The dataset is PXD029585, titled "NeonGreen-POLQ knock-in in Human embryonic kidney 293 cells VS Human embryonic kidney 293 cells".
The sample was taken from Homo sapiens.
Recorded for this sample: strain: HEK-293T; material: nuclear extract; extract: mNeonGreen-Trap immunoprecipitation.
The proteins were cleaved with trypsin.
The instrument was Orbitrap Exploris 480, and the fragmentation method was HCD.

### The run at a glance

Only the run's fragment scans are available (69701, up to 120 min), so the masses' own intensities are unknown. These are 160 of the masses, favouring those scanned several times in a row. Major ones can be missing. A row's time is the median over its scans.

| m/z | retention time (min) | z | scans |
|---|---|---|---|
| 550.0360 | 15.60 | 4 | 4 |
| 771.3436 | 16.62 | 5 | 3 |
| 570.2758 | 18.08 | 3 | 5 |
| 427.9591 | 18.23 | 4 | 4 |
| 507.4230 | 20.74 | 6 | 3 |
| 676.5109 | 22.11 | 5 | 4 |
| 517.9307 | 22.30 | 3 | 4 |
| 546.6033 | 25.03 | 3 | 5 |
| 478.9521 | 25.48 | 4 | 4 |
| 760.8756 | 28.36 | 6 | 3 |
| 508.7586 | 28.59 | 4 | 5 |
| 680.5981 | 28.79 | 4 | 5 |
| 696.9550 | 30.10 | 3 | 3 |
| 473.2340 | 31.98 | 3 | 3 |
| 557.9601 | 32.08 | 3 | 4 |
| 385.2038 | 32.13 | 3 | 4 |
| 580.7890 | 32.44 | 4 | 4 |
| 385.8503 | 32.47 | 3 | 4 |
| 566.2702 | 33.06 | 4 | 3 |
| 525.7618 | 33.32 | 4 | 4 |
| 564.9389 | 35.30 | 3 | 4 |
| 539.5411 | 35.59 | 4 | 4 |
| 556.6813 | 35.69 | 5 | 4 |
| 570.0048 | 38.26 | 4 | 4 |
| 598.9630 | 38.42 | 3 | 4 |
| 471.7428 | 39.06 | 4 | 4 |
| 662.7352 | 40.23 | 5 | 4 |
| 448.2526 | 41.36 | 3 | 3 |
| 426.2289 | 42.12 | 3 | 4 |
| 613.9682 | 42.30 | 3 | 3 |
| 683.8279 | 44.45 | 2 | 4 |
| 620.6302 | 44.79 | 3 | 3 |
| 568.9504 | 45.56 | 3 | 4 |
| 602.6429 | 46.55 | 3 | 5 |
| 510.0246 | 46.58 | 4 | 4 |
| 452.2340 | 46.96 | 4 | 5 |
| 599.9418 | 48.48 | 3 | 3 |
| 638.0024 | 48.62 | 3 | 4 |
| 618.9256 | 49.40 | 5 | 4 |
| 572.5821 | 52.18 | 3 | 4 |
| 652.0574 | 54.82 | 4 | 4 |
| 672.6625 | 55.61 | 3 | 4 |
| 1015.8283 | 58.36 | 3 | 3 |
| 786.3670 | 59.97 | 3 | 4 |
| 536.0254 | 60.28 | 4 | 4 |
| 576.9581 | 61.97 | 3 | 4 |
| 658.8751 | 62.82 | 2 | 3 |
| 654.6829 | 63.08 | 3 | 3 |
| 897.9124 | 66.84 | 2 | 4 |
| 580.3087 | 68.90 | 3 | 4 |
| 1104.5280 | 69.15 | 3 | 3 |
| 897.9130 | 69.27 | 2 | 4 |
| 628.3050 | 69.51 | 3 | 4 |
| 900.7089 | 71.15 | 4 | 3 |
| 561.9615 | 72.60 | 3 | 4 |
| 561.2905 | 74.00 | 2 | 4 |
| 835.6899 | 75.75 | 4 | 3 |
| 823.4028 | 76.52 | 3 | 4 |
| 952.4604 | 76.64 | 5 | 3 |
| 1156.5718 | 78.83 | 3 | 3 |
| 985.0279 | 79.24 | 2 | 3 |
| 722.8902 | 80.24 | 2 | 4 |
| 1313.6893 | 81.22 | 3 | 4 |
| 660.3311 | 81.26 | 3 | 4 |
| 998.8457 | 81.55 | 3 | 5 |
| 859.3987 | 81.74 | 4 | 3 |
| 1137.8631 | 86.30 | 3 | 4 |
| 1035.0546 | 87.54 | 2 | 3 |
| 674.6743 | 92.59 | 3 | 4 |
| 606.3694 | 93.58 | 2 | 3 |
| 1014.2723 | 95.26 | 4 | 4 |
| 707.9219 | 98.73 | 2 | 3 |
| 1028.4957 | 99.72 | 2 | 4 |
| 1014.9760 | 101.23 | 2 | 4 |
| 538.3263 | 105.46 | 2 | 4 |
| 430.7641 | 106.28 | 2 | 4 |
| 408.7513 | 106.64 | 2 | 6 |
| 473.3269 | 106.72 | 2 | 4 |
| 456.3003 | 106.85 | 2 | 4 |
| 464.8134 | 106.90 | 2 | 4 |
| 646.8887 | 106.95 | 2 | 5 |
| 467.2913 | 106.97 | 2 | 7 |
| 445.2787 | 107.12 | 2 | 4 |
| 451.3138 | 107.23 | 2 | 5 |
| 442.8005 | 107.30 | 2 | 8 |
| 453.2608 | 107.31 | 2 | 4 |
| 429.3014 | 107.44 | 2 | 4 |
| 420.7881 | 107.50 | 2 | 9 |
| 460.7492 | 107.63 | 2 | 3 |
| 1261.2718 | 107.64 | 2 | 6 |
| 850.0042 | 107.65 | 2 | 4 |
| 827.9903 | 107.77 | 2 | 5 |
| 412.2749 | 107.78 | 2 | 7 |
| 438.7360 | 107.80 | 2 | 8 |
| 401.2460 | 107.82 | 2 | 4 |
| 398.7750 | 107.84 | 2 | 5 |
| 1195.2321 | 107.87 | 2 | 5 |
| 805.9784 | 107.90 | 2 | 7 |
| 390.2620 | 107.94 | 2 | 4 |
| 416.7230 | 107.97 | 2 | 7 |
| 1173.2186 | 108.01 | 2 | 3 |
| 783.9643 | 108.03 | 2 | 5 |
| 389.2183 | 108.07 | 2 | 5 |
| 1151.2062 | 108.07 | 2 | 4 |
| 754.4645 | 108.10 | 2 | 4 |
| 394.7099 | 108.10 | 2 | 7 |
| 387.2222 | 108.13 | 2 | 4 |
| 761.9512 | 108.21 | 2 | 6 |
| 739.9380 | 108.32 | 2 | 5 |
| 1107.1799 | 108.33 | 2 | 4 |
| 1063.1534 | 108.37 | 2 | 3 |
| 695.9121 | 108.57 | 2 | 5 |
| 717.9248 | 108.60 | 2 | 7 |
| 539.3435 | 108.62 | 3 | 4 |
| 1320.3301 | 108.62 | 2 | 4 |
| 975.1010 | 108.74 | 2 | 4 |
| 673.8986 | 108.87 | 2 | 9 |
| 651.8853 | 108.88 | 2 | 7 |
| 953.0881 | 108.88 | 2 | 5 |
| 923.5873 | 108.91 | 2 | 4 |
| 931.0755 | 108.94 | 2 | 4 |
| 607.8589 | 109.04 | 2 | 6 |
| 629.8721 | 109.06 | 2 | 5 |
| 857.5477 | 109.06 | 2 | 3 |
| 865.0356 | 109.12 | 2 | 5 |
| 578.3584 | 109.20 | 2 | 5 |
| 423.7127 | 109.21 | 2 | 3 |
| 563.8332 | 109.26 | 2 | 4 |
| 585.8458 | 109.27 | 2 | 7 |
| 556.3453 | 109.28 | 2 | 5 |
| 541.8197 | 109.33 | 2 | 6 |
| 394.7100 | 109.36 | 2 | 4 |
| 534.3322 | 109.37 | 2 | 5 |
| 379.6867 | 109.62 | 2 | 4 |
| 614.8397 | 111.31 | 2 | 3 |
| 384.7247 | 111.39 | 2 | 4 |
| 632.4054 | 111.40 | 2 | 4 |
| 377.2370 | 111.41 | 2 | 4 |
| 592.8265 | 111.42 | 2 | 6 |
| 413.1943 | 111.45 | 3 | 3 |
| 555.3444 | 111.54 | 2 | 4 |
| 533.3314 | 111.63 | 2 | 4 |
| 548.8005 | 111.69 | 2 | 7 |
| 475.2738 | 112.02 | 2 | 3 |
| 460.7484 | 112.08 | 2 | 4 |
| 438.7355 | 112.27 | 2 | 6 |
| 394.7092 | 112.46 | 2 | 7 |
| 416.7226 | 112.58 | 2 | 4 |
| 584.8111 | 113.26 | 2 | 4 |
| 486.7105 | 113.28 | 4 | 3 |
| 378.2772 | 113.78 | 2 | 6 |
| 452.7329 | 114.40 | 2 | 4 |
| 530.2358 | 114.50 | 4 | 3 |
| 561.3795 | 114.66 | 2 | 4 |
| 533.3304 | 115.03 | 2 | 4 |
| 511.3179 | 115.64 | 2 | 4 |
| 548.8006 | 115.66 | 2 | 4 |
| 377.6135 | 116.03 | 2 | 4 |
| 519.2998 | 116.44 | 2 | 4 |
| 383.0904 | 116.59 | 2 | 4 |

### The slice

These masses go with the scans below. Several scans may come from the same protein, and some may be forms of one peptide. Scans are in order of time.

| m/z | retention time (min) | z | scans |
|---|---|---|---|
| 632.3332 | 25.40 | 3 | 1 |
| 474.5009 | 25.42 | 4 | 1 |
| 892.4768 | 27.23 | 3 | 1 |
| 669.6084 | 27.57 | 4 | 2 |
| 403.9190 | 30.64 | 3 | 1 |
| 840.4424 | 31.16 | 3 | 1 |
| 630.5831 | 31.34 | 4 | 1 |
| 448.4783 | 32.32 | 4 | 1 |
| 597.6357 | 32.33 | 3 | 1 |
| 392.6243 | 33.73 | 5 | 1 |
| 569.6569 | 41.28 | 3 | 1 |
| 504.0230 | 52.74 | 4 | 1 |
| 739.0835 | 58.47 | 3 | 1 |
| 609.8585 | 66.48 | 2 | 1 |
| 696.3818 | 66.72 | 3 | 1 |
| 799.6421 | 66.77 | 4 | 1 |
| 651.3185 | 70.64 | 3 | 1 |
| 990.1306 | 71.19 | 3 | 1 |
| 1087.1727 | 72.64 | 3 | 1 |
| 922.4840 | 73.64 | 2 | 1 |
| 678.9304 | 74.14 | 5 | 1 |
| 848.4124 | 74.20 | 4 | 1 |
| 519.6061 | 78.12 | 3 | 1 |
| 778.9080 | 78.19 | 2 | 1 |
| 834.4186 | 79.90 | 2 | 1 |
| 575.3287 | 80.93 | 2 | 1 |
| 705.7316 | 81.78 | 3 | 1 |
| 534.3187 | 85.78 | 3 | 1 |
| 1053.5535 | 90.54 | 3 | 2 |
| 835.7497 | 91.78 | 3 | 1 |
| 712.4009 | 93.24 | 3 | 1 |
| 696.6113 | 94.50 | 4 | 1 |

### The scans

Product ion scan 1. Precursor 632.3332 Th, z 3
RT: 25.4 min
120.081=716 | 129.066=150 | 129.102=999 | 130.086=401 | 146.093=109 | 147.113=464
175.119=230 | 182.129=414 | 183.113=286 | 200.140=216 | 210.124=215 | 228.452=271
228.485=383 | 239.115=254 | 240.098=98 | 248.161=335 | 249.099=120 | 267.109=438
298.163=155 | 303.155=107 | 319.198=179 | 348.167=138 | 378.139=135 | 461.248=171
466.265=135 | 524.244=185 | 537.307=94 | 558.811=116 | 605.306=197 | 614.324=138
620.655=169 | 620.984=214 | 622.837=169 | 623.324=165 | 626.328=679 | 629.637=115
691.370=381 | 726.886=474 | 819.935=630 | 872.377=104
Proposed peptides:
1. QQSVAHQQSGSELALRR | 0.90
From: Kinesin-like protein KIF20A (KIF20A, O95235)
Ions assigned: {"y1": 175.119, "b2-H2O": 239.115, "b2-NH3": 240.098, "y10 2+": 558.811, "y11-NH3 2+": 614.324, "y11 2+": 622.837, "precursor-H2O 3+": 626.328, "y12 2+": 691.370, "y13 2+": 726.886, "y15 2+": 819.935}

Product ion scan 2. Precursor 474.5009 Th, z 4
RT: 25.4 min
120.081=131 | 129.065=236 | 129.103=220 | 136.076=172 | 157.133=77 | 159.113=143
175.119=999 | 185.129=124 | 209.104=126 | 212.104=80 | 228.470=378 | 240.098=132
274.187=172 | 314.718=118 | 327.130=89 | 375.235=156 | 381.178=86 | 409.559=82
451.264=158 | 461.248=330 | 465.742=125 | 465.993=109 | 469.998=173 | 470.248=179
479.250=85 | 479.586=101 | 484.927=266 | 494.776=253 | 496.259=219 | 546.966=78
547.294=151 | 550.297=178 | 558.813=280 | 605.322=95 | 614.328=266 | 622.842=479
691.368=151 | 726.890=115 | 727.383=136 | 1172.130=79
Same neutral mass as scan 1, at another charge and at about the same time. The peaks in common include that scan's y1, y10 2+, y11 2+, y12 2+ and y13 2+.
Proposed peptides:
1. QQSVAHQQSGSELALRR | 0.99
From: Kinesin-like protein KIF20A (KIF20A, O95235)
Ions assigned: {"LA-CO internal": 157.133, "y1": 175.119, "LA internal": 185.129, "AH internal": 209.104, "b2-NH3": 240.098, "y5 2+": 314.718, "b3-NH3": 327.130, "y8 2+": 451.264, "y12 3+": 461.248, "precursor-H2O 4+": 469.998, "precursor-NH3 4+": 470.248, "y13 3+": 484.927, "y9 2+": 494.776, "b5-H2O": 496.259, "y15 3+": 546.966, "y10-NH3 2+": 550.297, "y10 2+": 558.813, "y11-NH3 2+": 614.328, "y11 2+": 622.842, "y12 2+": 691.368, "y13 2+": 726.890}

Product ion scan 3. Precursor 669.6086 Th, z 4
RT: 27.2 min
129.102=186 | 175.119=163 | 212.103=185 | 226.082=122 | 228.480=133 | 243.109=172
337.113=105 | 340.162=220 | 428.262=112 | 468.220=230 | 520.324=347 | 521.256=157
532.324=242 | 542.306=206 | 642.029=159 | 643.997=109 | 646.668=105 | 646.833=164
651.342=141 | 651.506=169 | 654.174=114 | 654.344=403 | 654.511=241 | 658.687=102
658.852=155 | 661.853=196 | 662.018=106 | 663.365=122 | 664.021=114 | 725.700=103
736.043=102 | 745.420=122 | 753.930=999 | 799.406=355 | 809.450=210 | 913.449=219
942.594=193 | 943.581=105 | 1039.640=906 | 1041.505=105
Proposed peptides:
1. RLGTNQENQQPNQQPPGKKPFLR | 0.90
From: Kinesin-like protein KIF20A (KIF20A, O95235)
Ions assigned: {"y1": 175.119, "PN internal": 212.103, "NQ internal": 243.109, "QPN internal": 340.162, "b4": 428.262, "NQQP internal": 468.220, "y9 2+": 520.324, "b9 2+": 521.256, "y4": 532.324, "b5": 542.306, "y13-NH3 2+": 745.420, "y13 2+": 753.930, "b7": 799.406, "y14-NH3 2+": 809.450, "b8": 913.449, "y8": 942.594, "y9": 1039.640, "b9": 1041.505}

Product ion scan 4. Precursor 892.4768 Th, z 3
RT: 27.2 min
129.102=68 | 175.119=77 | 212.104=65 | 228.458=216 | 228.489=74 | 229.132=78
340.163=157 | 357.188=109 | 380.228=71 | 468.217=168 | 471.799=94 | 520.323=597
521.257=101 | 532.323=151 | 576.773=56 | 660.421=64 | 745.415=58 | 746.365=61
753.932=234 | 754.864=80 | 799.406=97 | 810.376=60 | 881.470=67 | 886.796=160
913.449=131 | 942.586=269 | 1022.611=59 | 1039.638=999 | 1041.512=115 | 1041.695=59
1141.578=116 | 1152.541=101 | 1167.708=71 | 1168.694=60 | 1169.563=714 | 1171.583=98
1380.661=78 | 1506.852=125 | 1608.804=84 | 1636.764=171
Same neutral mass as scan 3, in a different charge state and at about the same time. The peaks in common include scan 3's b9, b9 2+, y1, y4, y8, y9, y9 2+ and y13 2+.
Proposed peptides:
1. RLGTNQENQQPNQQPPGKKPFLR | 0.99
From: Kinesin-like protein KIF20A (KIF20A, O95235)
Ions assigned: {"y1": 175.119, "PN internal": 212.104, "QPN internal": 340.163, "PPGK internal": 380.228, "NQQP internal": 468.217, "y8 2+": 471.799, "y9 2+": 520.323, "b9 2+": 521.257, "y4": 532.323, "b10-NH3 2+": 576.773, "y5": 660.421, "y13-NH3 2+": 745.415, "y13 2+": 753.932, "b13 2+": 754.864, "b7": 799.406, "b14-NH3 2+": 810.376, "precursor-NH3 3+": 886.796, "b8": 913.449, "y8": 942.586, "y9-NH3": 1022.611, "y9": 1039.638, "b9": 1041.512, "b10-NH3": 1152.541, "y10": 1167.708, "b10": 1169.563, "b12": 1380.661, "y13": 1506.852, "b14": 1636.764}

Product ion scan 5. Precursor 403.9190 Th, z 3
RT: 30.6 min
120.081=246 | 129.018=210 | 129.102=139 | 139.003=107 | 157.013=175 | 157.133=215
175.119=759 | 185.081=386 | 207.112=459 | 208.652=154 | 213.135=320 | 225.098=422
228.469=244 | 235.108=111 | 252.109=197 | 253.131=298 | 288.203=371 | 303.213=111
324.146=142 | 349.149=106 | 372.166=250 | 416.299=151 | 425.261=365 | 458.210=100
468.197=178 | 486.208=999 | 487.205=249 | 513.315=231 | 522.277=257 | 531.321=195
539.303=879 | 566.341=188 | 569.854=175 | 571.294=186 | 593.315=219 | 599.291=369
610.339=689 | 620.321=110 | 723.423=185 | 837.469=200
Proposed peptides:
1. AIRPQIDLKR | 0.99
From: DNA-dependent protein kinase catalytic subunit (PRKDC, P78527)
Ions assigned: {"a2": 157.133, "y1": 175.119, "y3 2+": 208.652, "y2": 303.213, "y3": 416.299, "y8 2+": 513.315, "y4": 531.321, "b5": 566.341, "y9 2+": 569.854}
Probable second peptide in the scan: HSFNLANHLR, charge 3, m/z 403.55; its peaks: b2 225.098, y2 288.203, b3 372.166, y3 425.261, b4 486.208, y4 539.303, b5 599.291, y5 610.339, y6 723.423, y7 837.469

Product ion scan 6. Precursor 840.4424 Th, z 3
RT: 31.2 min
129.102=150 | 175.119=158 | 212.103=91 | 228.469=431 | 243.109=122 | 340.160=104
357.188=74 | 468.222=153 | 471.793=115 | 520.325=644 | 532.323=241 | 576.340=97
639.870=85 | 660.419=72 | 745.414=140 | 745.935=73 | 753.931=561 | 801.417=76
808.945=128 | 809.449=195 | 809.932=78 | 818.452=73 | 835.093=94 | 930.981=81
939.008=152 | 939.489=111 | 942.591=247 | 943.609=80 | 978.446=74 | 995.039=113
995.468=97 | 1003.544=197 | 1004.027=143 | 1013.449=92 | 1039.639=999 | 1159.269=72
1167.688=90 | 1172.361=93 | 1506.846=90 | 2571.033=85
Compared with scan 3, the neutral mass is about 156.10 Da lighter. Shared peaks include scan 3's y1, y4, y8, y9, y9 2+ and y13 2+.
Proposed peptides:
1. LGTNQENQQPNQQPPGKKPFLR | 0.90
From: Kinesin-like protein KIF20A (KIF20A, O95235)
Ions assigned: {"y1": 175.119, "PN internal": 212.103, "NQ internal": 243.109, "QPN internal": 340.160, "NQQP internal": 468.222, "y8 2+": 471.793, "y9 2+": 520.325, "y4": 532.323, "y11-NH3 2+": 639.870, "y5": 660.419, "y13-NH3 2+": 745.414, "y13 2+": 753.931, "y14-NH3 2+": 809.449, "y16 2+": 939.008, "y8": 942.591, "b9-H2O": 995.468, "y17 2+": 1003.544, "b9": 1013.449, "y9": 1039.639, "y10": 1167.688, "y13": 1506.846}

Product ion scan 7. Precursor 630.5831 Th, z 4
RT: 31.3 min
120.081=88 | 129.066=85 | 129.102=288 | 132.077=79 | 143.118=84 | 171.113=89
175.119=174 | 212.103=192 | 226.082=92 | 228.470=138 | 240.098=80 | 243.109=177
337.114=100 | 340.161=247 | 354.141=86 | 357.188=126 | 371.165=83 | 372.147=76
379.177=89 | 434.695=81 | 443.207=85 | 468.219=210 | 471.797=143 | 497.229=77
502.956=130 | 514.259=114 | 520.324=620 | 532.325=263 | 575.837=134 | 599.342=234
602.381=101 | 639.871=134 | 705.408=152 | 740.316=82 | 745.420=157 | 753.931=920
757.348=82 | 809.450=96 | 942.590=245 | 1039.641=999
Same neutral mass as scan 6, at another charge and at about the same time. Shared peaks include that scan's y1, y4, y8, y8 2+, y9, y9 2+ and y13 2+.
Proposed peptides:
1. LGTNQENQQPNQQPPGKKPFLR | 0.90
From: Kinesin-like protein KIF20A (KIF20A, O95235)
Ions assigned: {"immonium F": 120.081, "a2": 143.118, "b2": 171.113, "y1": 175.119, "PN internal": 212.103, "NQ internal": 243.109, "QPN internal": 340.161, "NQQ internal": 371.165, "NQQP internal": 468.219, "y8 2+": 471.797, "y13 3+": 502.956, "b5": 514.259, "y9 2+": 520.324, "y4": 532.325, "y10-NH3 2+": 575.837, "y11-NH3 2+": 639.871, "y12 2+": 705.408, "b7-NH3": 740.316, "y13-NH3 2+": 745.420, "y13 2+": 753.931, "b7": 757.348, "y14-NH3 2+": 809.450, "y8": 942.590, "y9": 1039.641}

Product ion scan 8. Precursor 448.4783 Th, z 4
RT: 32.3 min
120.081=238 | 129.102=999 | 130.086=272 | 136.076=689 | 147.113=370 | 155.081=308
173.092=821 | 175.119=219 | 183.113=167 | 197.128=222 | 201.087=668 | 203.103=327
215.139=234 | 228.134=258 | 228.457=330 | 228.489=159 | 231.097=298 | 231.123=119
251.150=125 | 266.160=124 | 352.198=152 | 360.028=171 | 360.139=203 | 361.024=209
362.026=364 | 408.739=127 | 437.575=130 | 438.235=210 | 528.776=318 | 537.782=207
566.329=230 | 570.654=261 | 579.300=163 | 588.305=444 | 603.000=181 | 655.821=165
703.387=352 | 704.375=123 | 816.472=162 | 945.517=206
Proposed peptides:
1. AELNSTTEELHKYQK | 0.99
From: Kinesin-like protein KIF20A (KIF20A, O95235)
Ions assigned: {"y1-H2O": 129.102, "y1-NH3": 130.086, "immonium Y": 136.076, "y1": 147.113, "a2": 173.092, "b2": 201.087, "TT internal": 203.103, "LN internal": 228.134, "TE internal": 231.097, "LH internal": 251.150, "HK internal": 266.160, "y5 2+": 352.198, "TEE internal": 360.139, "y6 2+": 408.739, "y3": 438.235, "y8-H2O 2+": 528.776, "y8 2+": 537.782, "y4": 566.329, "y9-H2O 2+": 579.300, "y9 2+": 588.305, "y5": 703.387, "y6": 816.472, "y7": 945.517}

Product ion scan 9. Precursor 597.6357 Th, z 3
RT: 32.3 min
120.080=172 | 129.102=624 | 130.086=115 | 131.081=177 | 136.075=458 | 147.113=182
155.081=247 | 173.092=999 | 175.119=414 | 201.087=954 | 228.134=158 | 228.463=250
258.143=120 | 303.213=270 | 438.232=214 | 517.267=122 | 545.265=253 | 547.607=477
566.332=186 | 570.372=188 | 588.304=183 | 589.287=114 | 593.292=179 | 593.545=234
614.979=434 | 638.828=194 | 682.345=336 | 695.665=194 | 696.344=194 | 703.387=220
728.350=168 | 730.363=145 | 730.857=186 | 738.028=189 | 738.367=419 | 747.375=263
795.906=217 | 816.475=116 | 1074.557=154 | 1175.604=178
The same neutral mass as scan 8, in a different charge state and at about the same time. Shared peaks include that scan's b2, y1, y3, y4, y5, y6 and y9 2+.
Proposed peptides:
1. AELNSTTEELHKYQK | 0.99
From: Kinesin-like protein KIF20A (KIF20A, O95235)
Ions assigned: {"y1-H2O": 129.102, "y1-NH3": 130.086, "immonium Y": 136.075, "y1": 147.113, "a2": 173.092, "b2": 201.087, "LN internal": 228.134, "y2-NH3": 258.143, "y3": 438.232, "y4": 566.332, "y9 2+": 588.304, "y10 2+": 638.828, "y11 2+": 682.345, "y5": 703.387, "y12-H2O 2+": 730.363, "y12-NH3 2+": 730.857, "y13 2+": 795.906, "y6": 816.475, "y8": 1074.557, "y9": 1175.604}

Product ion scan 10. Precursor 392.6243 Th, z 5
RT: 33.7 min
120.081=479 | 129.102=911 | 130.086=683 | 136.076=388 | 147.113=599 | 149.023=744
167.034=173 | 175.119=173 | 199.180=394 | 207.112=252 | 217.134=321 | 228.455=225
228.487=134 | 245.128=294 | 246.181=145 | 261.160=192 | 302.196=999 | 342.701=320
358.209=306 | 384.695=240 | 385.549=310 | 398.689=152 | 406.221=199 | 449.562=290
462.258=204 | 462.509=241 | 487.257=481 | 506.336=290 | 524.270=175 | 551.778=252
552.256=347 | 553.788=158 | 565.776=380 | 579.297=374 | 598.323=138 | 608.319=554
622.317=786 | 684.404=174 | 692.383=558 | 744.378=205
Proposed peptides:
1. IIIRGHDEREHPFLVK | 0.90
From: DNA-dependent protein kinase catalytic subunit (PRKDC, P78527)
Ions assigned: {"immonium F": 120.081, "y1-H2O": 129.102, "y1-NH3": 130.086, "y1": 147.113, "a2": 199.180, "y2": 246.181, "y5 2+": 302.196, "y9 3+": 385.549, "y4": 506.336, "EREH internal": 552.256}

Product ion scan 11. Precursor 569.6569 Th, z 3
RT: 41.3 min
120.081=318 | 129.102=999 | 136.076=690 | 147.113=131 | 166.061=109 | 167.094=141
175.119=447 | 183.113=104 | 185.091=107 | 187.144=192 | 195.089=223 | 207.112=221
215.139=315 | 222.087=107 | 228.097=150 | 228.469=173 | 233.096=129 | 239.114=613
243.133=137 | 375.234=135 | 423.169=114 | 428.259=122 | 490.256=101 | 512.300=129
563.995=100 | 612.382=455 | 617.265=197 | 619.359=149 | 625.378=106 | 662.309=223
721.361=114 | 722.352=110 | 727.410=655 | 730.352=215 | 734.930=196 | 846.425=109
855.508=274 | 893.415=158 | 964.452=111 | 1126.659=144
Proposed peptides:
1. THTIQGTIKDGGILPR | 0.90
From: Kinesin-like protein KIF20A (KIF20A, O95235)
Ions assigned: {"y1": 175.119, "b2": 239.114, "y8 2+": 428.259, "y6": 612.382, "y12-NH3 2+": 619.359, "b7-H2O": 721.361, "b7-NH3": 722.352, "y7": 727.410, "y14 2+": 734.930, "y8": 855.508, "y11": 1126.659}

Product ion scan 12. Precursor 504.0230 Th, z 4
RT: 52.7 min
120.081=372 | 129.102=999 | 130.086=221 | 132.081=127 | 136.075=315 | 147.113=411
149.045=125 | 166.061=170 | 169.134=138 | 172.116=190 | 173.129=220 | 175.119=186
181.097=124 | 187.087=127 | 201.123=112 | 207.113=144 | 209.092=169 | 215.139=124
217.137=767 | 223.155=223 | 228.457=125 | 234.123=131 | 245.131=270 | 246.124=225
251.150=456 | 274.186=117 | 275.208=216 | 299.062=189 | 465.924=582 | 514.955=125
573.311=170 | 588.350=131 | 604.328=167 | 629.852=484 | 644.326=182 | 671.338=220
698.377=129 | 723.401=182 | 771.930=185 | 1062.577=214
Proposed peptides:
1. MLEPPPSAKPFTIDVDKK | 0.90
From: Kinesin-like protein KIF20A (KIF20A, O95235)
Ions assigned: {"immonium F": 120.081, "y1-H2O": 129.102, "y1-NH3": 130.086, "y1": 147.113, "a2": 217.137, "b2": 245.131, "y2": 275.208, "y14 3+": 514.955, "y5": 604.328, "y13 2+": 723.401, "y14 2+": 771.930, "y9": 1062.577}

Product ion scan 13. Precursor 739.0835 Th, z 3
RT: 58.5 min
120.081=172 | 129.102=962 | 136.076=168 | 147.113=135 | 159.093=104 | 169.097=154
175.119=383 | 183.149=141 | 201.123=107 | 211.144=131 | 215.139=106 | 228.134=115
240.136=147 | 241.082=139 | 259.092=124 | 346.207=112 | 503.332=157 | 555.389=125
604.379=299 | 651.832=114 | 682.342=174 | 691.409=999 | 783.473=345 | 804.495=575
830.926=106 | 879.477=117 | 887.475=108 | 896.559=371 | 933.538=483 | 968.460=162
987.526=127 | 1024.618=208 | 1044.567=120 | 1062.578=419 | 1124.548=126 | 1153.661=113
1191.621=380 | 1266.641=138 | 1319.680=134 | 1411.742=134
Proposed peptides:
1. KLSLLNGGLQEEELSTSLKR | 0.99
From: Kinesin-like protein KIF20A (KIF20A, O95235)
Ions assigned: {"y1": 175.119, "LS internal": 201.123, "LN internal": 228.134, "EE-H2O internal": 241.082, "EE internal": 259.092, "y6 2+": 346.207, "y4": 503.332, "b5": 555.389, "y5": 604.379, "y11-NH3 2+": 651.832, "y6": 691.409, "b8": 783.473, "y7": 804.495, "y15 2+": 830.926, "y16 2+": 887.475, "b9": 896.559, "y8": 933.538, "y18 2+": 987.526, "b10": 1024.618, "y9-H2O": 1044.567, "y9": 1062.578, "b11": 1153.661, "y10": 1191.621, "y11": 1319.680, "b13": 1411.742}

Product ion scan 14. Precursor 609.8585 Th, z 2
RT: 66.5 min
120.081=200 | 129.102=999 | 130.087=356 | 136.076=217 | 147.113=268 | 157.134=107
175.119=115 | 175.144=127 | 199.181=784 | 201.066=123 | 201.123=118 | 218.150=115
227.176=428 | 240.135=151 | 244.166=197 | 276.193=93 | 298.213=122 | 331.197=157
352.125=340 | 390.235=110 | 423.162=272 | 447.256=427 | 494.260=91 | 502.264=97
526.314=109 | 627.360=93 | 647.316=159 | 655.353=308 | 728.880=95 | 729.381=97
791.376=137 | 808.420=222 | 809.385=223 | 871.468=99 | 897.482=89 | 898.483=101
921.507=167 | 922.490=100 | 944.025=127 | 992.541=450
Proposed peptides:
1. LLALNSLYSPK | 0.99
From: DNA-dependent protein kinase catalytic subunit (PRKDC, P78527)
Ions assigned: {"y1-H2O": 129.102, "y1-NH3": 130.087, "immonium Y": 136.076, "y1": 147.113, "a2": 199.181, "SL internal": 201.123, "b2": 227.176, "y2": 244.166, "b3": 298.213, "y3": 331.197, "y4": 494.260, "y7": 808.420, "y8": 921.507, "y9": 992.541}

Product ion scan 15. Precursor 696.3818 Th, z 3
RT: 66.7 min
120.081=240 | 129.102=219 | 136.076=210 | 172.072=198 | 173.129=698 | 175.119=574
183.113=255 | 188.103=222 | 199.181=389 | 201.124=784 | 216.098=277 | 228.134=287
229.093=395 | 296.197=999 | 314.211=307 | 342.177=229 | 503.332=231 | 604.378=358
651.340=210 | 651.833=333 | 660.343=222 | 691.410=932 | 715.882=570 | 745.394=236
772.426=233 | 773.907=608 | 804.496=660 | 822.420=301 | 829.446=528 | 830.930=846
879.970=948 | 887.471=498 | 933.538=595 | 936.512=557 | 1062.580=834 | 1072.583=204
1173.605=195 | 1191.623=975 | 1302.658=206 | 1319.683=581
Relative to scan 13, this peptide measures about 128.11 Da lighter. Shared peaks include that scan's y6, y7, y8, y9, y10, y11, y15 2+ and y16 2+.
Proposed peptides:
1. LSLLNGGLQEEELSTSLKR | 0.99
From: Kinesin-like protein KIF20A (KIF20A, O95235)
Ions assigned: {"NG internal": 172.072, "a2": 173.129, "y1": 175.119, "b2-H2O": 183.113, "b2": 201.124, "LN internal": 228.134, "NGG internal": 229.093, "b3-H2O": 296.197, "b3": 314.211, "LNGG internal": 342.177, "y4": 503.332, "y5": 604.378, "y11-H2O 2+": 651.340, "y11-NH3 2+": 651.833, "y11 2+": 660.343, "y6": 691.410, "y13 2+": 745.394, "y14 2+": 773.907, "y7": 804.496, "y15-NH3 2+": 822.420, "y15 2+": 830.930, "y16 2+": 887.471, "y8": 933.538, "y9": 1062.580, "y10-H2O": 1173.605, "y10": 1191.623, "y11-NH3": 1302.658, "y11": 1319.683}

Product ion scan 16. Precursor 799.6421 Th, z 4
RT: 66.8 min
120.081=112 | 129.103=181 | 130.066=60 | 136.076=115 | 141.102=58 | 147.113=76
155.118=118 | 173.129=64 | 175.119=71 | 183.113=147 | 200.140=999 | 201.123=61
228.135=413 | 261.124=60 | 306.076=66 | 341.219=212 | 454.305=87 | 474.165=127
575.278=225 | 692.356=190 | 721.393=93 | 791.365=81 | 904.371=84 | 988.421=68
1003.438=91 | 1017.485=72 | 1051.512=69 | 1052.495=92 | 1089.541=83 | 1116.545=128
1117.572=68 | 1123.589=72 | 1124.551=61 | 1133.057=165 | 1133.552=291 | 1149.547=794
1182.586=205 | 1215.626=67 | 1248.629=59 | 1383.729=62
Proposed peptides:
1. NLLSDCSVVSTSLEDKQQVPSEDSMEKVK | 0.90
From: Kinesin-like protein KIF20A (KIF20A, O95235)
Ions assigned: {"y1-H2O": 129.103, "y1": 147.113, "LS-CO internal": 173.129, "LS-H2O internal": 183.113, "a2": 200.140, "LS internal": 201.123, "b2": 228.135, "SDC internal": 306.076, "b3": 341.219, "y10 2+": 575.278, "y6": 721.393, "y9": 1052.495, "y19 2+": 1089.541, "y20 2+": 1133.057, "y20 2+ 13C": 1133.552, "y10": 1149.547, "y21 2+": 1182.586, "y11": 1248.629}

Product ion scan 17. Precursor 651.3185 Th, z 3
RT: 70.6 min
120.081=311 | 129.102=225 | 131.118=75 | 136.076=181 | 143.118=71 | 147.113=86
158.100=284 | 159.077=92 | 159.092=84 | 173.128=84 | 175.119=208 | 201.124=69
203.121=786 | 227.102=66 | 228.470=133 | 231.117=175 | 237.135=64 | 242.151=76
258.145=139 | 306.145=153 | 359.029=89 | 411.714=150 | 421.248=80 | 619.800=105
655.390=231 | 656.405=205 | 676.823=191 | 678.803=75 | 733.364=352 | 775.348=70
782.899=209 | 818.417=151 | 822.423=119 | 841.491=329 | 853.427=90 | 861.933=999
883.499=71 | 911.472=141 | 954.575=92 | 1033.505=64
Proposed peptides: unknown

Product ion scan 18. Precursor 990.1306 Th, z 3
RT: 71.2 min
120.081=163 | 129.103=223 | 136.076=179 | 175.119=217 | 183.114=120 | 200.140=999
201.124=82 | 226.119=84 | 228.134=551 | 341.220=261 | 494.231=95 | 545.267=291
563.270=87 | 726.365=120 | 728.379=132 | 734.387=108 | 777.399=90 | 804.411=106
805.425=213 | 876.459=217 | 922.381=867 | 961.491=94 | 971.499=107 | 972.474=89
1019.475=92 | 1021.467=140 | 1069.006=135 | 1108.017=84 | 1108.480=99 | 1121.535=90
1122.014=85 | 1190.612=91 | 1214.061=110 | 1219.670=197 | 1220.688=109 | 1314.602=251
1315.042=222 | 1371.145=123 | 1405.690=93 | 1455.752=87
Relative to scan 16, the neutral mass is about 227.17 Da lighter. Shared peaks include scan 16's b2 and b3. Moved by the same mass, divided by the ion's charge: scan 16's y6 to 494.231 (y4 here), y10 to 922.381 (y8 here), y11 to 1021.467 (y9 here), y20 2+ to 1019.475 (y18 2+ here), y21 2+ to 1069.006 (y19 2+ here).
Proposed peptides:
1. NLLSDCSVVSTSLEDKQQVPSEDSMEK | 0.90
From: Kinesin-like protein KIF20A (KIF20A, O95235)
Ions assigned: {"y1-H2O": 129.103, "LS-H2O internal": 183.114, "a2": 200.140, "LS internal": 201.124, "b2": 228.134, "b3": 341.220, "y4": 494.231, "y8": 922.381, "y18 2+": 1019.475, "y9": 1021.467, "y19 2+": 1069.006, "y24 2+": 1314.602, "y25 2+": 1371.145, "y12": 1405.690}

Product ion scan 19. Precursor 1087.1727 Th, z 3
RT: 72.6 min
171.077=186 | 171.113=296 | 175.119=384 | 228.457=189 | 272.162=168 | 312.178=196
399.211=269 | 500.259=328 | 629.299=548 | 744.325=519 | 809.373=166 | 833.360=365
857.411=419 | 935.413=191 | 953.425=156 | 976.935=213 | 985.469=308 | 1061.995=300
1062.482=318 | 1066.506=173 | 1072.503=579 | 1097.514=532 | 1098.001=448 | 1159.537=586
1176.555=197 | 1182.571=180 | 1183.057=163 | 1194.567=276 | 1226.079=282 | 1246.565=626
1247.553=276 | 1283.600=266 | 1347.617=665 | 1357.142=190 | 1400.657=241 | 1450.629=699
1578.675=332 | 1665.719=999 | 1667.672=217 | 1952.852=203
Proposed peptides:
1. IGTSTSFDSGIAGLSSISQCTSSSQLDETSHR | 0.99
From: Kinesin-like protein KIF20A (KIF20A, O95235)
Ions assigned: {"b2": 171.113, "y1": 175.119, "b3": 272.162, "y2": 312.178, "y3": 399.211, "y4": 500.259, "y5": 629.299, "y6": 744.325, "b8": 809.373, "y15 2+": 833.360, "y7": 857.411, "b10-H2O": 935.413, "b10": 953.425, "y18 2+": 976.935, "y8": 985.469, "y20 2+": 1061.995, "b11": 1066.506, "y9": 1072.503, "y21 2+": 1097.514, "y10": 1159.537, "b13-H2O": 1176.555, "y23 2+": 1182.571, "b13": 1194.567, "y24 2+": 1226.079, "y11": 1246.565, "y25 2+": 1283.600, "y12": 1347.617, "y26 2+": 1357.142, "y27 2+": 1400.657, "y13": 1450.629, "y14": 1578.675, "y15": 1665.719, "y18": 1952.852}

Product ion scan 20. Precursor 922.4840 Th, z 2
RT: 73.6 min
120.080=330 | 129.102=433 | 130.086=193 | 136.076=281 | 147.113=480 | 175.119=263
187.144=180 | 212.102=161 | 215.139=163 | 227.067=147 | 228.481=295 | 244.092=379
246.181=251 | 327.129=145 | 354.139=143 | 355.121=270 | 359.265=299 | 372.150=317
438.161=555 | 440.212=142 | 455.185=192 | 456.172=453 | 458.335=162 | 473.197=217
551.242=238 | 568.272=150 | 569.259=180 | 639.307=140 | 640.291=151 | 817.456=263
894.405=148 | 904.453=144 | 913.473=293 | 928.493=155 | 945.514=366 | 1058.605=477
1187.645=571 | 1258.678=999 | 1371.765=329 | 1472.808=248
Proposed peptides:
1. QDQTLAELQNNMVLVK | 0.99
From: Kinesin-like protein KIF20A (KIF20A, O95235)
Ions assigned: {"y1-H2O": 129.102, "y1-NH3": 130.086, "y1": 147.113, "TL-CO internal": 187.144, "TL internal": 215.139, "b2-NH3": 227.067, "b2": 244.092, "y2": 246.181, "b3-H2O": 354.139, "b3-NH3": 355.121, "y3": 359.265, "b3": 372.150, "b4-H2O": 455.185, "b4-NH3": 456.172, "y4": 458.335, "b4": 473.197, "b5-H2O": 568.272, "b5-NH3": 569.259, "b6-H2O": 639.307, "b6-NH3": 640.291, "y7": 817.456, "precursor-H2O 2+": 913.473, "y8-NH3": 928.493, "y8": 945.514, "y9": 1058.605, "y10": 1187.645, "y11": 1258.678, "y12": 1371.765, "y13": 1472.808}

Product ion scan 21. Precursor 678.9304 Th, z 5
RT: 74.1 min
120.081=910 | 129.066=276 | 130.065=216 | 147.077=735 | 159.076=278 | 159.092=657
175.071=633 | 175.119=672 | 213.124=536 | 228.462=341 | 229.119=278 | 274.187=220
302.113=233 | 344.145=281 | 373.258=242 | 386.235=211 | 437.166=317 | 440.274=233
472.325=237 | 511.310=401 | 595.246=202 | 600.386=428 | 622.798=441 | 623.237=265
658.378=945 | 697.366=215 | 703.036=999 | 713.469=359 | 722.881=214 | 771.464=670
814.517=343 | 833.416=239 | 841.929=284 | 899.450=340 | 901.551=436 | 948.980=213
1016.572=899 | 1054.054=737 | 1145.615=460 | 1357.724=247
Proposed peptides:
1. SSFDWLTGSSTDPLVDHTSPSSDSLLFAHKR | 0.90
From: DNA-dependent protein kinase catalytic subunit (PRKDC, P78527)
Ions assigned: {"immonium F": 120.081, "a2": 147.077, "TG internal": 159.076, "immonium W": 159.092, "b2": 175.071, "y1": 175.119, "DW internal": 302.113, "y6 2+": 386.235, "b4": 437.166, "y3": 440.274, "y4": 511.310, "y5": 658.378, "y19 3+": 703.036, "y13 2+": 722.881, "y6": 771.464, "y15-NH3 2+": 833.416, "y15 2+": 841.929, "y16 2+": 899.450, "y17 2+": 948.980, "y19 2+": 1054.054, "y12": 1357.724}

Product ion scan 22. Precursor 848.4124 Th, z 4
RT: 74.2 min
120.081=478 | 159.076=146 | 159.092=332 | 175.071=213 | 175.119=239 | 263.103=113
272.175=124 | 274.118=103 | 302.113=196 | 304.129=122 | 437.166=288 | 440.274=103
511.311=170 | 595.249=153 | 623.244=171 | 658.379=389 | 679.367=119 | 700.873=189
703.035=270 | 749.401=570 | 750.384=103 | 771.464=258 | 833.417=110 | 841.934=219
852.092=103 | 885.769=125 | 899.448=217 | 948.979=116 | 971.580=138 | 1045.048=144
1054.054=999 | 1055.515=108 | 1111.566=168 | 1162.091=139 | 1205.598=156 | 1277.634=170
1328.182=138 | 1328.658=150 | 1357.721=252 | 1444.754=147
The same neutral mass as scan 21, in a different charge state and at about the same time. Shared peaks include scan 21's y5, y6, y12, y15 2+, y16 2+, y17 2+, y19 2+ and y19 3+.
Proposed peptides:
1. SSFDWLTGSSTDPLVDHTSPSSDSLLFAHKR | 0.99
From: DNA-dependent protein kinase catalytic subunit (PRKDC, P78527)
Ions assigned: {"immonium F": 120.081, "TG internal": 159.076, "immonium W": 159.092, "b2": 175.071, "y1": 175.119, "FD internal": 263.103, "DW-CO internal": 274.118, "DW internal": 302.113, "b3-H2O": 304.129, "b4": 437.166, "y3": 440.274, "y4": 511.311, "a5": 595.249, "b5": 623.244, "y5": 658.379, "y12 2+": 679.367, "y19 3+": 703.035, "y6": 771.464, "y15-NH3 2+": 833.417, "y15 2+": 841.934, "y24 3+": 852.092, "y25 3+": 885.769, "y16 2+": 899.448, "y17 2+": 948.979, "y8": 971.580, "y19-H2O 2+": 1045.048, "y19 2+": 1054.054, "y20 2+": 1111.566, "y21 2+": 1162.091, "y22 2+": 1205.598, "y24 2+": 1277.634, "y12": 1357.721, "y13": 1444.754}

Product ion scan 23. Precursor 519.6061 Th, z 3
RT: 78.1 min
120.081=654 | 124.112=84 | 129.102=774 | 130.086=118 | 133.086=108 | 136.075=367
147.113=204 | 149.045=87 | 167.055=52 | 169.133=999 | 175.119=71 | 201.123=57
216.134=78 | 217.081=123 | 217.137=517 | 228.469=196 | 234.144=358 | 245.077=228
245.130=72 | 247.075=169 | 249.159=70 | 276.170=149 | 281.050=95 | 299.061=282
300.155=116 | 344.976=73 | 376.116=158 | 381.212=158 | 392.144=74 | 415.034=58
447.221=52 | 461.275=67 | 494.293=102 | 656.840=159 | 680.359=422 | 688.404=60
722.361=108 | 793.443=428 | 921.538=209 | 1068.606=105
Proposed peptides:
1. LMDEFKIGELFSK | 0.99
From: DNA-dependent protein kinase catalytic subunit (PRKDC, P78527)
Ions assigned: {"immonium F": 120.081, "y1-H2O": 129.102, "y1-NH3": 130.086, "y1": 147.113, "y2-H2O": 216.134, "DE-CO internal": 217.081, "a2": 217.137, "y2": 234.144, "DE internal": 245.077, "b2": 245.130, "MD internal": 247.075, "FK internal": 276.170, "IGE internal": 300.155, "MDE internal": 376.116, "y3": 381.212, "DEF internal": 392.144, "GELF internal": 447.221, "y8 2+": 461.275, "y4": 494.293, "y11 2+": 656.840, "y6": 680.359, "y12 2+": 722.361, "y7": 793.443, "y8": 921.538, "y9": 1068.606}

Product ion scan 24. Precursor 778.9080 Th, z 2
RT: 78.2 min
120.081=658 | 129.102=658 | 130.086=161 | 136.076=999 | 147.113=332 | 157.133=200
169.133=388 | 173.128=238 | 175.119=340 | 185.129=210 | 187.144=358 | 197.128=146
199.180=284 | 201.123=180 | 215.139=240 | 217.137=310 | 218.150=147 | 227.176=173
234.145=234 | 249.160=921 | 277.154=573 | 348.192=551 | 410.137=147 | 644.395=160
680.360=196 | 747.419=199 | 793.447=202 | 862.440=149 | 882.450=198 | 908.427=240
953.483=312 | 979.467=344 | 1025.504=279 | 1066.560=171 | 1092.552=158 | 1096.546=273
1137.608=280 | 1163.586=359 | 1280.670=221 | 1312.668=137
Same neutral mass as scan 23, at another charge and at about the same time. Recurring here: that scan's y1, y2, y6 and y7.
Proposed peptides:
1. LMDEFKIGELFSK | 0.90
From: DNA-dependent protein kinase catalytic subunit (PRKDC, P78527)
Ions assigned: {"immonium F": 120.081, "y1-H2O": 129.102, "y1-NH3": 130.086, "y1": 147.113, "a2": 217.137, "y2": 234.145, "y6": 680.360, "y7": 793.447, "y11": 1312.668}

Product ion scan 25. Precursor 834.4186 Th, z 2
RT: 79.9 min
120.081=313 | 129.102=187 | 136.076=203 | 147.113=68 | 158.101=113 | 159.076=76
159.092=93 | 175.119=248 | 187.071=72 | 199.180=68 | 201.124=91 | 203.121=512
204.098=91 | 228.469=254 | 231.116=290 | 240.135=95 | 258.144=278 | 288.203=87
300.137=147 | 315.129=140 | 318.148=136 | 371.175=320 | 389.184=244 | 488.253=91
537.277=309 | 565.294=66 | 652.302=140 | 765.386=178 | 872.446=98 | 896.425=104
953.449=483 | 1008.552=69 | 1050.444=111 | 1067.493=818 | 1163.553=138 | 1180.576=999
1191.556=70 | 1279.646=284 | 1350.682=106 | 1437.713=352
Proposed peptides:
1. MVSAVLNGMLDQSFR | 0.99
From: DNA-dependent protein kinase catalytic subunit (PRKDC, P78527)
Ions assigned: {"immonium F": 120.081, "SA internal": 159.076, "y1": 175.119, "a2": 203.121, "b2": 231.116, "VSA-H2O internal": 240.135, "VSA internal": 258.144, "b3-H2O": 300.137, "b3": 318.148, "b4-H2O": 371.175, "b4": 389.184, "b5": 488.253, "y4": 537.277, "y5": 652.302, "y6": 765.386, "y7": 896.425, "y8": 953.449, "y9": 1067.493, "y10-NH3": 1163.553, "y10": 1180.576, "y11": 1279.646, "y12": 1350.682, "y13": 1437.713}

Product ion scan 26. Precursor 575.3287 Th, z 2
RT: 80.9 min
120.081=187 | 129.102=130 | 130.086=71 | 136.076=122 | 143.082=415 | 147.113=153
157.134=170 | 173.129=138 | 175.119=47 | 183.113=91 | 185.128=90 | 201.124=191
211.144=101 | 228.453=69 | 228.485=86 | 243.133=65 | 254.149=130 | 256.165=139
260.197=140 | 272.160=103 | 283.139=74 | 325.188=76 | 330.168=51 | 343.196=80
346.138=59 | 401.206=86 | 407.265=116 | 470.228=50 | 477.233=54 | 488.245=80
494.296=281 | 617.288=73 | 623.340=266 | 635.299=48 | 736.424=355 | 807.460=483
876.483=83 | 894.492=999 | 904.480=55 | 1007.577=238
Proposed peptides:
1. AALSALESFLK | 0.99
From: DNA-dependent protein kinase catalytic subunit (PRKDC, P78527)
Ions assigned: {"immonium F": 120.081, "y1-H2O": 129.102, "y1-NH3": 130.086, "b2": 143.082, "y1": 147.113, "AL-CO internal": 157.134, "LS-CO internal": 173.129, "LS-H2O internal": 183.113, "AL internal": 185.128, "LS internal": 201.124, "LE internal": 243.133, "ALS-H2O internal": 254.149, "b3": 256.165, "y2": 260.197, "ALS internal": 272.160, "b4-H2O": 325.188, "LES internal": 330.168, "b4": 343.196, "SALE internal": 401.206, "y3": 407.265, "LESF internal": 477.233, "y4": 494.296, "y5": 623.340, "y6": 736.424, "y7": 807.460, "y8-H2O": 876.483, "y8": 894.492, "y9": 1007.577}

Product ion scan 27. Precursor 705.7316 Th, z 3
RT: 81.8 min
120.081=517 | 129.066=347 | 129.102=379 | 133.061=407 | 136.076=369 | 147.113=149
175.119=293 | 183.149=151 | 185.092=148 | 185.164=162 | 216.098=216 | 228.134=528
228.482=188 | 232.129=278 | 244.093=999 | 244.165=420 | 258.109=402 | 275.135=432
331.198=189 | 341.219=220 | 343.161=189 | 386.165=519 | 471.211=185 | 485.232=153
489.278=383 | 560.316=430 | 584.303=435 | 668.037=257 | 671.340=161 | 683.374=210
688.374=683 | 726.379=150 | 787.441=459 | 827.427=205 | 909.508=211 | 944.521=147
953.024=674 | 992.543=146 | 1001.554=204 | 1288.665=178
Compared with scan 14, the neutral mass is about 896.47 Da heavier. The peaks in common include that scan's y1, y2, y3 and y9.
Proposed peptides:
1. LPSNTLDRLLALNSLYSPK | 0.90
From: DNA-dependent protein kinase catalytic subunit (PRKDC, P78527)
Ions assigned: {"y1-H2O": 129.102, "immonium Y": 136.076, "y1": 147.113, "a2": 183.149, "y2": 244.165, "y3": 331.198, "y18 3+": 668.037, "y16 2+": 909.508, "y17-NH3 2+": 944.521, "y17 2+": 953.024, "y9": 992.543, "y18 2+": 1001.554}

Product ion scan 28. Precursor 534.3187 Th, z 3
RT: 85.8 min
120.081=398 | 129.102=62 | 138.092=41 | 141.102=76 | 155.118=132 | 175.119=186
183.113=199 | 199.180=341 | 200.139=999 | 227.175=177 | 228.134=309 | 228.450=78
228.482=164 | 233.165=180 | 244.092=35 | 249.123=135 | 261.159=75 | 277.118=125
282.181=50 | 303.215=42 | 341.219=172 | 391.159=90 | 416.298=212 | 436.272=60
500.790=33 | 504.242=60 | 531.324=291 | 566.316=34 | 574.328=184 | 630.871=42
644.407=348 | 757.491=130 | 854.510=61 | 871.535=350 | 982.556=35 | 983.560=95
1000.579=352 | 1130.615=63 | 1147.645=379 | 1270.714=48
Proposed peptides:
1. NLLIFENLIDLKR | 0.99
From: DNA-dependent protein kinase catalytic subunit (PRKDC, P78527)
Ions assigned: {"immonium F": 120.081, "y1": 175.119, "LL-CO internal": 199.180, "a2": 200.139, "LL internal": 227.175, "b2": 228.134, "IF-CO internal": 233.165, "EN internal": 244.092, "FE-CO internal": 249.123, "IF internal": 261.159, "FE internal": 277.118, "y2": 303.215, "b3": 341.219, "FEN internal": 391.159, "y3": 416.298, "y7 2+": 436.272, "y8 2+": 500.790, "IFEN internal": 504.242, "y4": 531.324, "y9 2+": 574.328, "y10 2+": 630.871, "y5": 644.407, "y6": 757.491, "y7-NH3": 854.510, "y7": 871.535, "y8-NH3": 983.560, "y8": 1000.579, "y9-NH3": 1130.615, "y9": 1147.645}

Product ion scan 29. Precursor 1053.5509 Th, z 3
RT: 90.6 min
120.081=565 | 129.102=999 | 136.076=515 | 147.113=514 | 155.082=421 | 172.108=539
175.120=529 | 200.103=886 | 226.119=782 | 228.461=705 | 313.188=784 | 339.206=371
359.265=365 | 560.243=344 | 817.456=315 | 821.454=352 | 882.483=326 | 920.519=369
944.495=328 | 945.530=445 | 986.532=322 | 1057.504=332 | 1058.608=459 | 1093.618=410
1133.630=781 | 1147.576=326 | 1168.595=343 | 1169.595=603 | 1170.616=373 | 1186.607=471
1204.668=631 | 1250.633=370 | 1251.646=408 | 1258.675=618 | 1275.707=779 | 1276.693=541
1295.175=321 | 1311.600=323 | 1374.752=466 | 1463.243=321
Relative to scan 20, the neutral mass is about 1314.68 Da heavier. The peaks in common include scan 20's y1, y3, y7, y8, y9 and y11.
Proposed peptides:
1. QALTTCDDILIKQDQTLAELQNNMVLVK | 0.90
From: Kinesin-like protein KIF20A (KIF20A, O95235)
Ions assigned: {"y1-H2O": 129.102, "y1": 147.113, "a2": 172.108, "b2": 200.103, "b3": 313.188, "y3": 359.265, "y7": 817.456, "y8": 945.530, "y17 2+": 986.532, "b10-NH3": 1057.504, "y9": 1058.608, "b11-H2O": 1169.595, "y10-NH3": 1170.616, "y21-H2O 2+": 1204.668, "y11": 1258.675}

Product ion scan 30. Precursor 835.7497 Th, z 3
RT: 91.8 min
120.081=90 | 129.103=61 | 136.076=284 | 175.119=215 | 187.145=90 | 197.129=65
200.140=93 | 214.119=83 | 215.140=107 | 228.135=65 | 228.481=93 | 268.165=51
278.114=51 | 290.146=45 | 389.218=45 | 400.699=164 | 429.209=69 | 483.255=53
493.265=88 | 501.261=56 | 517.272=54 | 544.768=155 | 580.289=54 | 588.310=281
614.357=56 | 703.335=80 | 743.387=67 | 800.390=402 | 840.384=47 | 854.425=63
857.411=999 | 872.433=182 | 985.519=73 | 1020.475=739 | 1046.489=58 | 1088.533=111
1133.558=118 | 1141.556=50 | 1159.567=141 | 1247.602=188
Proposed peptides:
1. ITAQSIEELCAVNLYGPDAQVDR | 0.99
From: DNA-dependent protein kinase catalytic subunit (PRKDC, P78527)
Ions assigned: {"immonium Y": 136.076, "y1": 175.119, "a2": 187.145, "b2-H2O": 197.129, "NL-CO internal": 200.140, "VN internal": 214.119, "b2": 215.140, "NL internal": 228.135, "b3-H2O": 268.165, "y2": 290.146, "y3": 389.218, "y7 2+": 400.699, "y8 2+": 429.209, "b5-H2O": 483.255, "y4": 517.272, "y5": 588.310, "b6": 614.357, "y6": 703.335, "b7": 743.387, "y7": 800.390, "y8-NH3": 840.384, "b8-H2O": 854.425, "y8": 857.411, "b8": 872.433, "b9": 985.519, "y9": 1020.475, "b10": 1088.533, "y10": 1133.558, "b11-H2O": 1141.556, "b11": 1159.567, "y11": 1247.602}

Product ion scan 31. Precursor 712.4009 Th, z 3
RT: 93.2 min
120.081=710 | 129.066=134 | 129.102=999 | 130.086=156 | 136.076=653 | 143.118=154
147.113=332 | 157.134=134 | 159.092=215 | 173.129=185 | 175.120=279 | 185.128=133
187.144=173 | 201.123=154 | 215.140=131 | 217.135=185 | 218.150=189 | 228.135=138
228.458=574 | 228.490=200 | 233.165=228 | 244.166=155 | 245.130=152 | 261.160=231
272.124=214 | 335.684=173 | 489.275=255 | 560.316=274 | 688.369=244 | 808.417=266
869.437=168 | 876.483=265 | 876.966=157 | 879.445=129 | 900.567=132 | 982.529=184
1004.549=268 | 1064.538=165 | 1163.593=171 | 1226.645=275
Proposed peptides:
1. KAALSALESFLKQVSNMVAK | 0.60
2. other | 0.40
From: DNA-dependent protein kinase catalytic subunit (PRKDC, P78527), if the peptide is right
Ions assigned: {"immonium F": 120.081, "y1-H2O": 129.102, "y1-NH3": 130.086, "y1": 147.113, "y2-NH3": 201.123, "y2": 218.150, "y16 2+": 876.483, "y9": 1004.549}

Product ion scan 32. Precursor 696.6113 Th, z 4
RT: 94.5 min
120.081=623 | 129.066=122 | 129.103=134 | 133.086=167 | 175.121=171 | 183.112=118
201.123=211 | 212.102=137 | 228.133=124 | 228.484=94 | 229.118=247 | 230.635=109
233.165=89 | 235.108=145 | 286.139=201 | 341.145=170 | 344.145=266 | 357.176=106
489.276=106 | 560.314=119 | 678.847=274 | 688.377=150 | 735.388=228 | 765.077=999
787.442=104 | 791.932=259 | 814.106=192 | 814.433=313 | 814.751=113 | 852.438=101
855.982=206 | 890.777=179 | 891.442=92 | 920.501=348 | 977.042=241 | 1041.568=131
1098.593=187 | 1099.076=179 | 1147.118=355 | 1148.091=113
Proposed peptides:
1. IDDFPNELEKLISQIQPEVDRER | 0.99
From: Lymphoid-specific helicase (HELLS, Q9NRZ9)
Ions assigned: {"immonium F": 120.081, "y1": 175.121, "a2": 201.123, "PN internal": 212.102, "b2": 229.118, "y3 2+": 230.635, "PNE internal": 341.145, "b3": 344.145, "NEL internal": 357.176, "y11 2+": 678.847, "y12 2+": 735.388, "y19 3+": 765.077, "y13 2+": 791.932, "y20 3+": 814.106, "y20 3+ 13C": 814.433, "y21 3+": 852.438, "y14 2+": 855.982, "y22 3+": 890.777, "y15 2+": 920.501, "y16 2+": 977.042, "y17 2+": 1041.568, "y18 2+": 1098.593, "y19 2+": 1147.118}

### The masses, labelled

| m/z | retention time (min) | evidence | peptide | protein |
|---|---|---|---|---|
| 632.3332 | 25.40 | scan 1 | QQSVAHQQSGSELALRR | KIF20A |
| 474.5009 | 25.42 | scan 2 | QQSVAHQQSGSELALRR | KIF20A |
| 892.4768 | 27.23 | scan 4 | RLGTNQENQQPNQQPPGKKPFLR | KIF20A |
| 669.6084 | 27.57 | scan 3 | RLGTNQENQQPNQQPPGKKPFLR | KIF20A |
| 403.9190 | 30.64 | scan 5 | AIRPQIDLKR | PRKDC |
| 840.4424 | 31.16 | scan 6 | LGTNQENQQPNQQPPGKKPFLR | KIF20A |
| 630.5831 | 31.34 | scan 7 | LGTNQENQQPNQQPPGKKPFLR | KIF20A |
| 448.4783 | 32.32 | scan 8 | AELNSTTEELHKYQK | KIF20A |
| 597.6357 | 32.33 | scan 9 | AELNSTTEELHKYQK | KIF20A |
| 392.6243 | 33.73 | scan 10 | IIIRGHDEREHPFLVK | PRKDC |
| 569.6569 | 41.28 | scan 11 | THTIQGTIKDGGILPR | KIF20A |
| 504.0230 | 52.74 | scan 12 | MLEPPPSAKPFTIDVDKK | KIF20A |
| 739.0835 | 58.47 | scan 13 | KLSLLNGGLQEEELSTSLKR | KIF20A |
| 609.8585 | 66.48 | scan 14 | LLALNSLYSPK | PRKDC |
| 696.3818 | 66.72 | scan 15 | LSLLNGGLQEEELSTSLKR | KIF20A |
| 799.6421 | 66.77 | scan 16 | NLLSDCSVVSTSLEDKQQVPSEDSMEKVK | KIF20A |
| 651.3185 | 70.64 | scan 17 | not assigned | - |
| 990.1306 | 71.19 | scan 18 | NLLSDCSVVSTSLEDKQQVPSEDSMEK | KIF20A |
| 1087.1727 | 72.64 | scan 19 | IGTSTSFDSGIAGLSSISQCTSSSQLDETSHR | KIF20A |
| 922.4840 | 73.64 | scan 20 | QDQTLAELQNNMVLVK | KIF20A |
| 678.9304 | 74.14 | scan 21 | SSFDWLTGSSTDPLVDHTSPSSDSLLFAHKR | PRKDC |
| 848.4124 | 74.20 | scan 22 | SSFDWLTGSSTDPLVDHTSPSSDSLLFAHKR | PRKDC |
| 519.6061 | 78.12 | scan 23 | LMDEFKIGELFSK | PRKDC |
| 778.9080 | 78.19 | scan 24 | LMDEFKIGELFSK | PRKDC |
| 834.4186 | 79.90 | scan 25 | MVSAVLNGMLDQSFR | PRKDC |
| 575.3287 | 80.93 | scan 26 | AALSALESFLK | PRKDC |
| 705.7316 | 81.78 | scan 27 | LPSNTLDRLLALNSLYSPK | PRKDC |
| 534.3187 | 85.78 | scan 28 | NLLIFENLIDLKR | PRKDC |
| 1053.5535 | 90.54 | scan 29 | QALTTCDDILIKQDQTLAELQNNMVLVK | KIF20A |
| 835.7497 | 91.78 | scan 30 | ITAQSIEELCAVNLYGPDAQVDR | PRKDC |
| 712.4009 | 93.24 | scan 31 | KAALSALESFLKQVSNMVAK (uncertain) | PRKDC, if the peptide is right |
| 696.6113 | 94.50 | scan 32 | IDDFPNELEKLISQIQPEVDRER | HELLS |

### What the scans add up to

- Scans 1, 2, 3, 4, 6, 7, 8, 9, 11, 12, 13, 15, 16, 18, 19, 20 and 29: 13 peptides of Kinesin-like protein KIF20A (KIF20A, O95235). These scans cover residues 38-66, 167-182, 224-243, 251-282, 660-676, 701-733, 773-800 and 829-851 of its 890 residues.
- Scans 5, 10, 14, 21, 22, 23, 24, 25, 26, 27, 28 and 30: 10 peptides of DNA-dependent protein kinase catalytic subunit (PRKDC, P78527). These scans cover residues 143-155, 255-264, 311-321, 1423-1445, 1592-1606, 1974-1986, 2531-2549, 2654-2684 and 3738-3753 of its 4128 residues. Scan 31 may belong here too.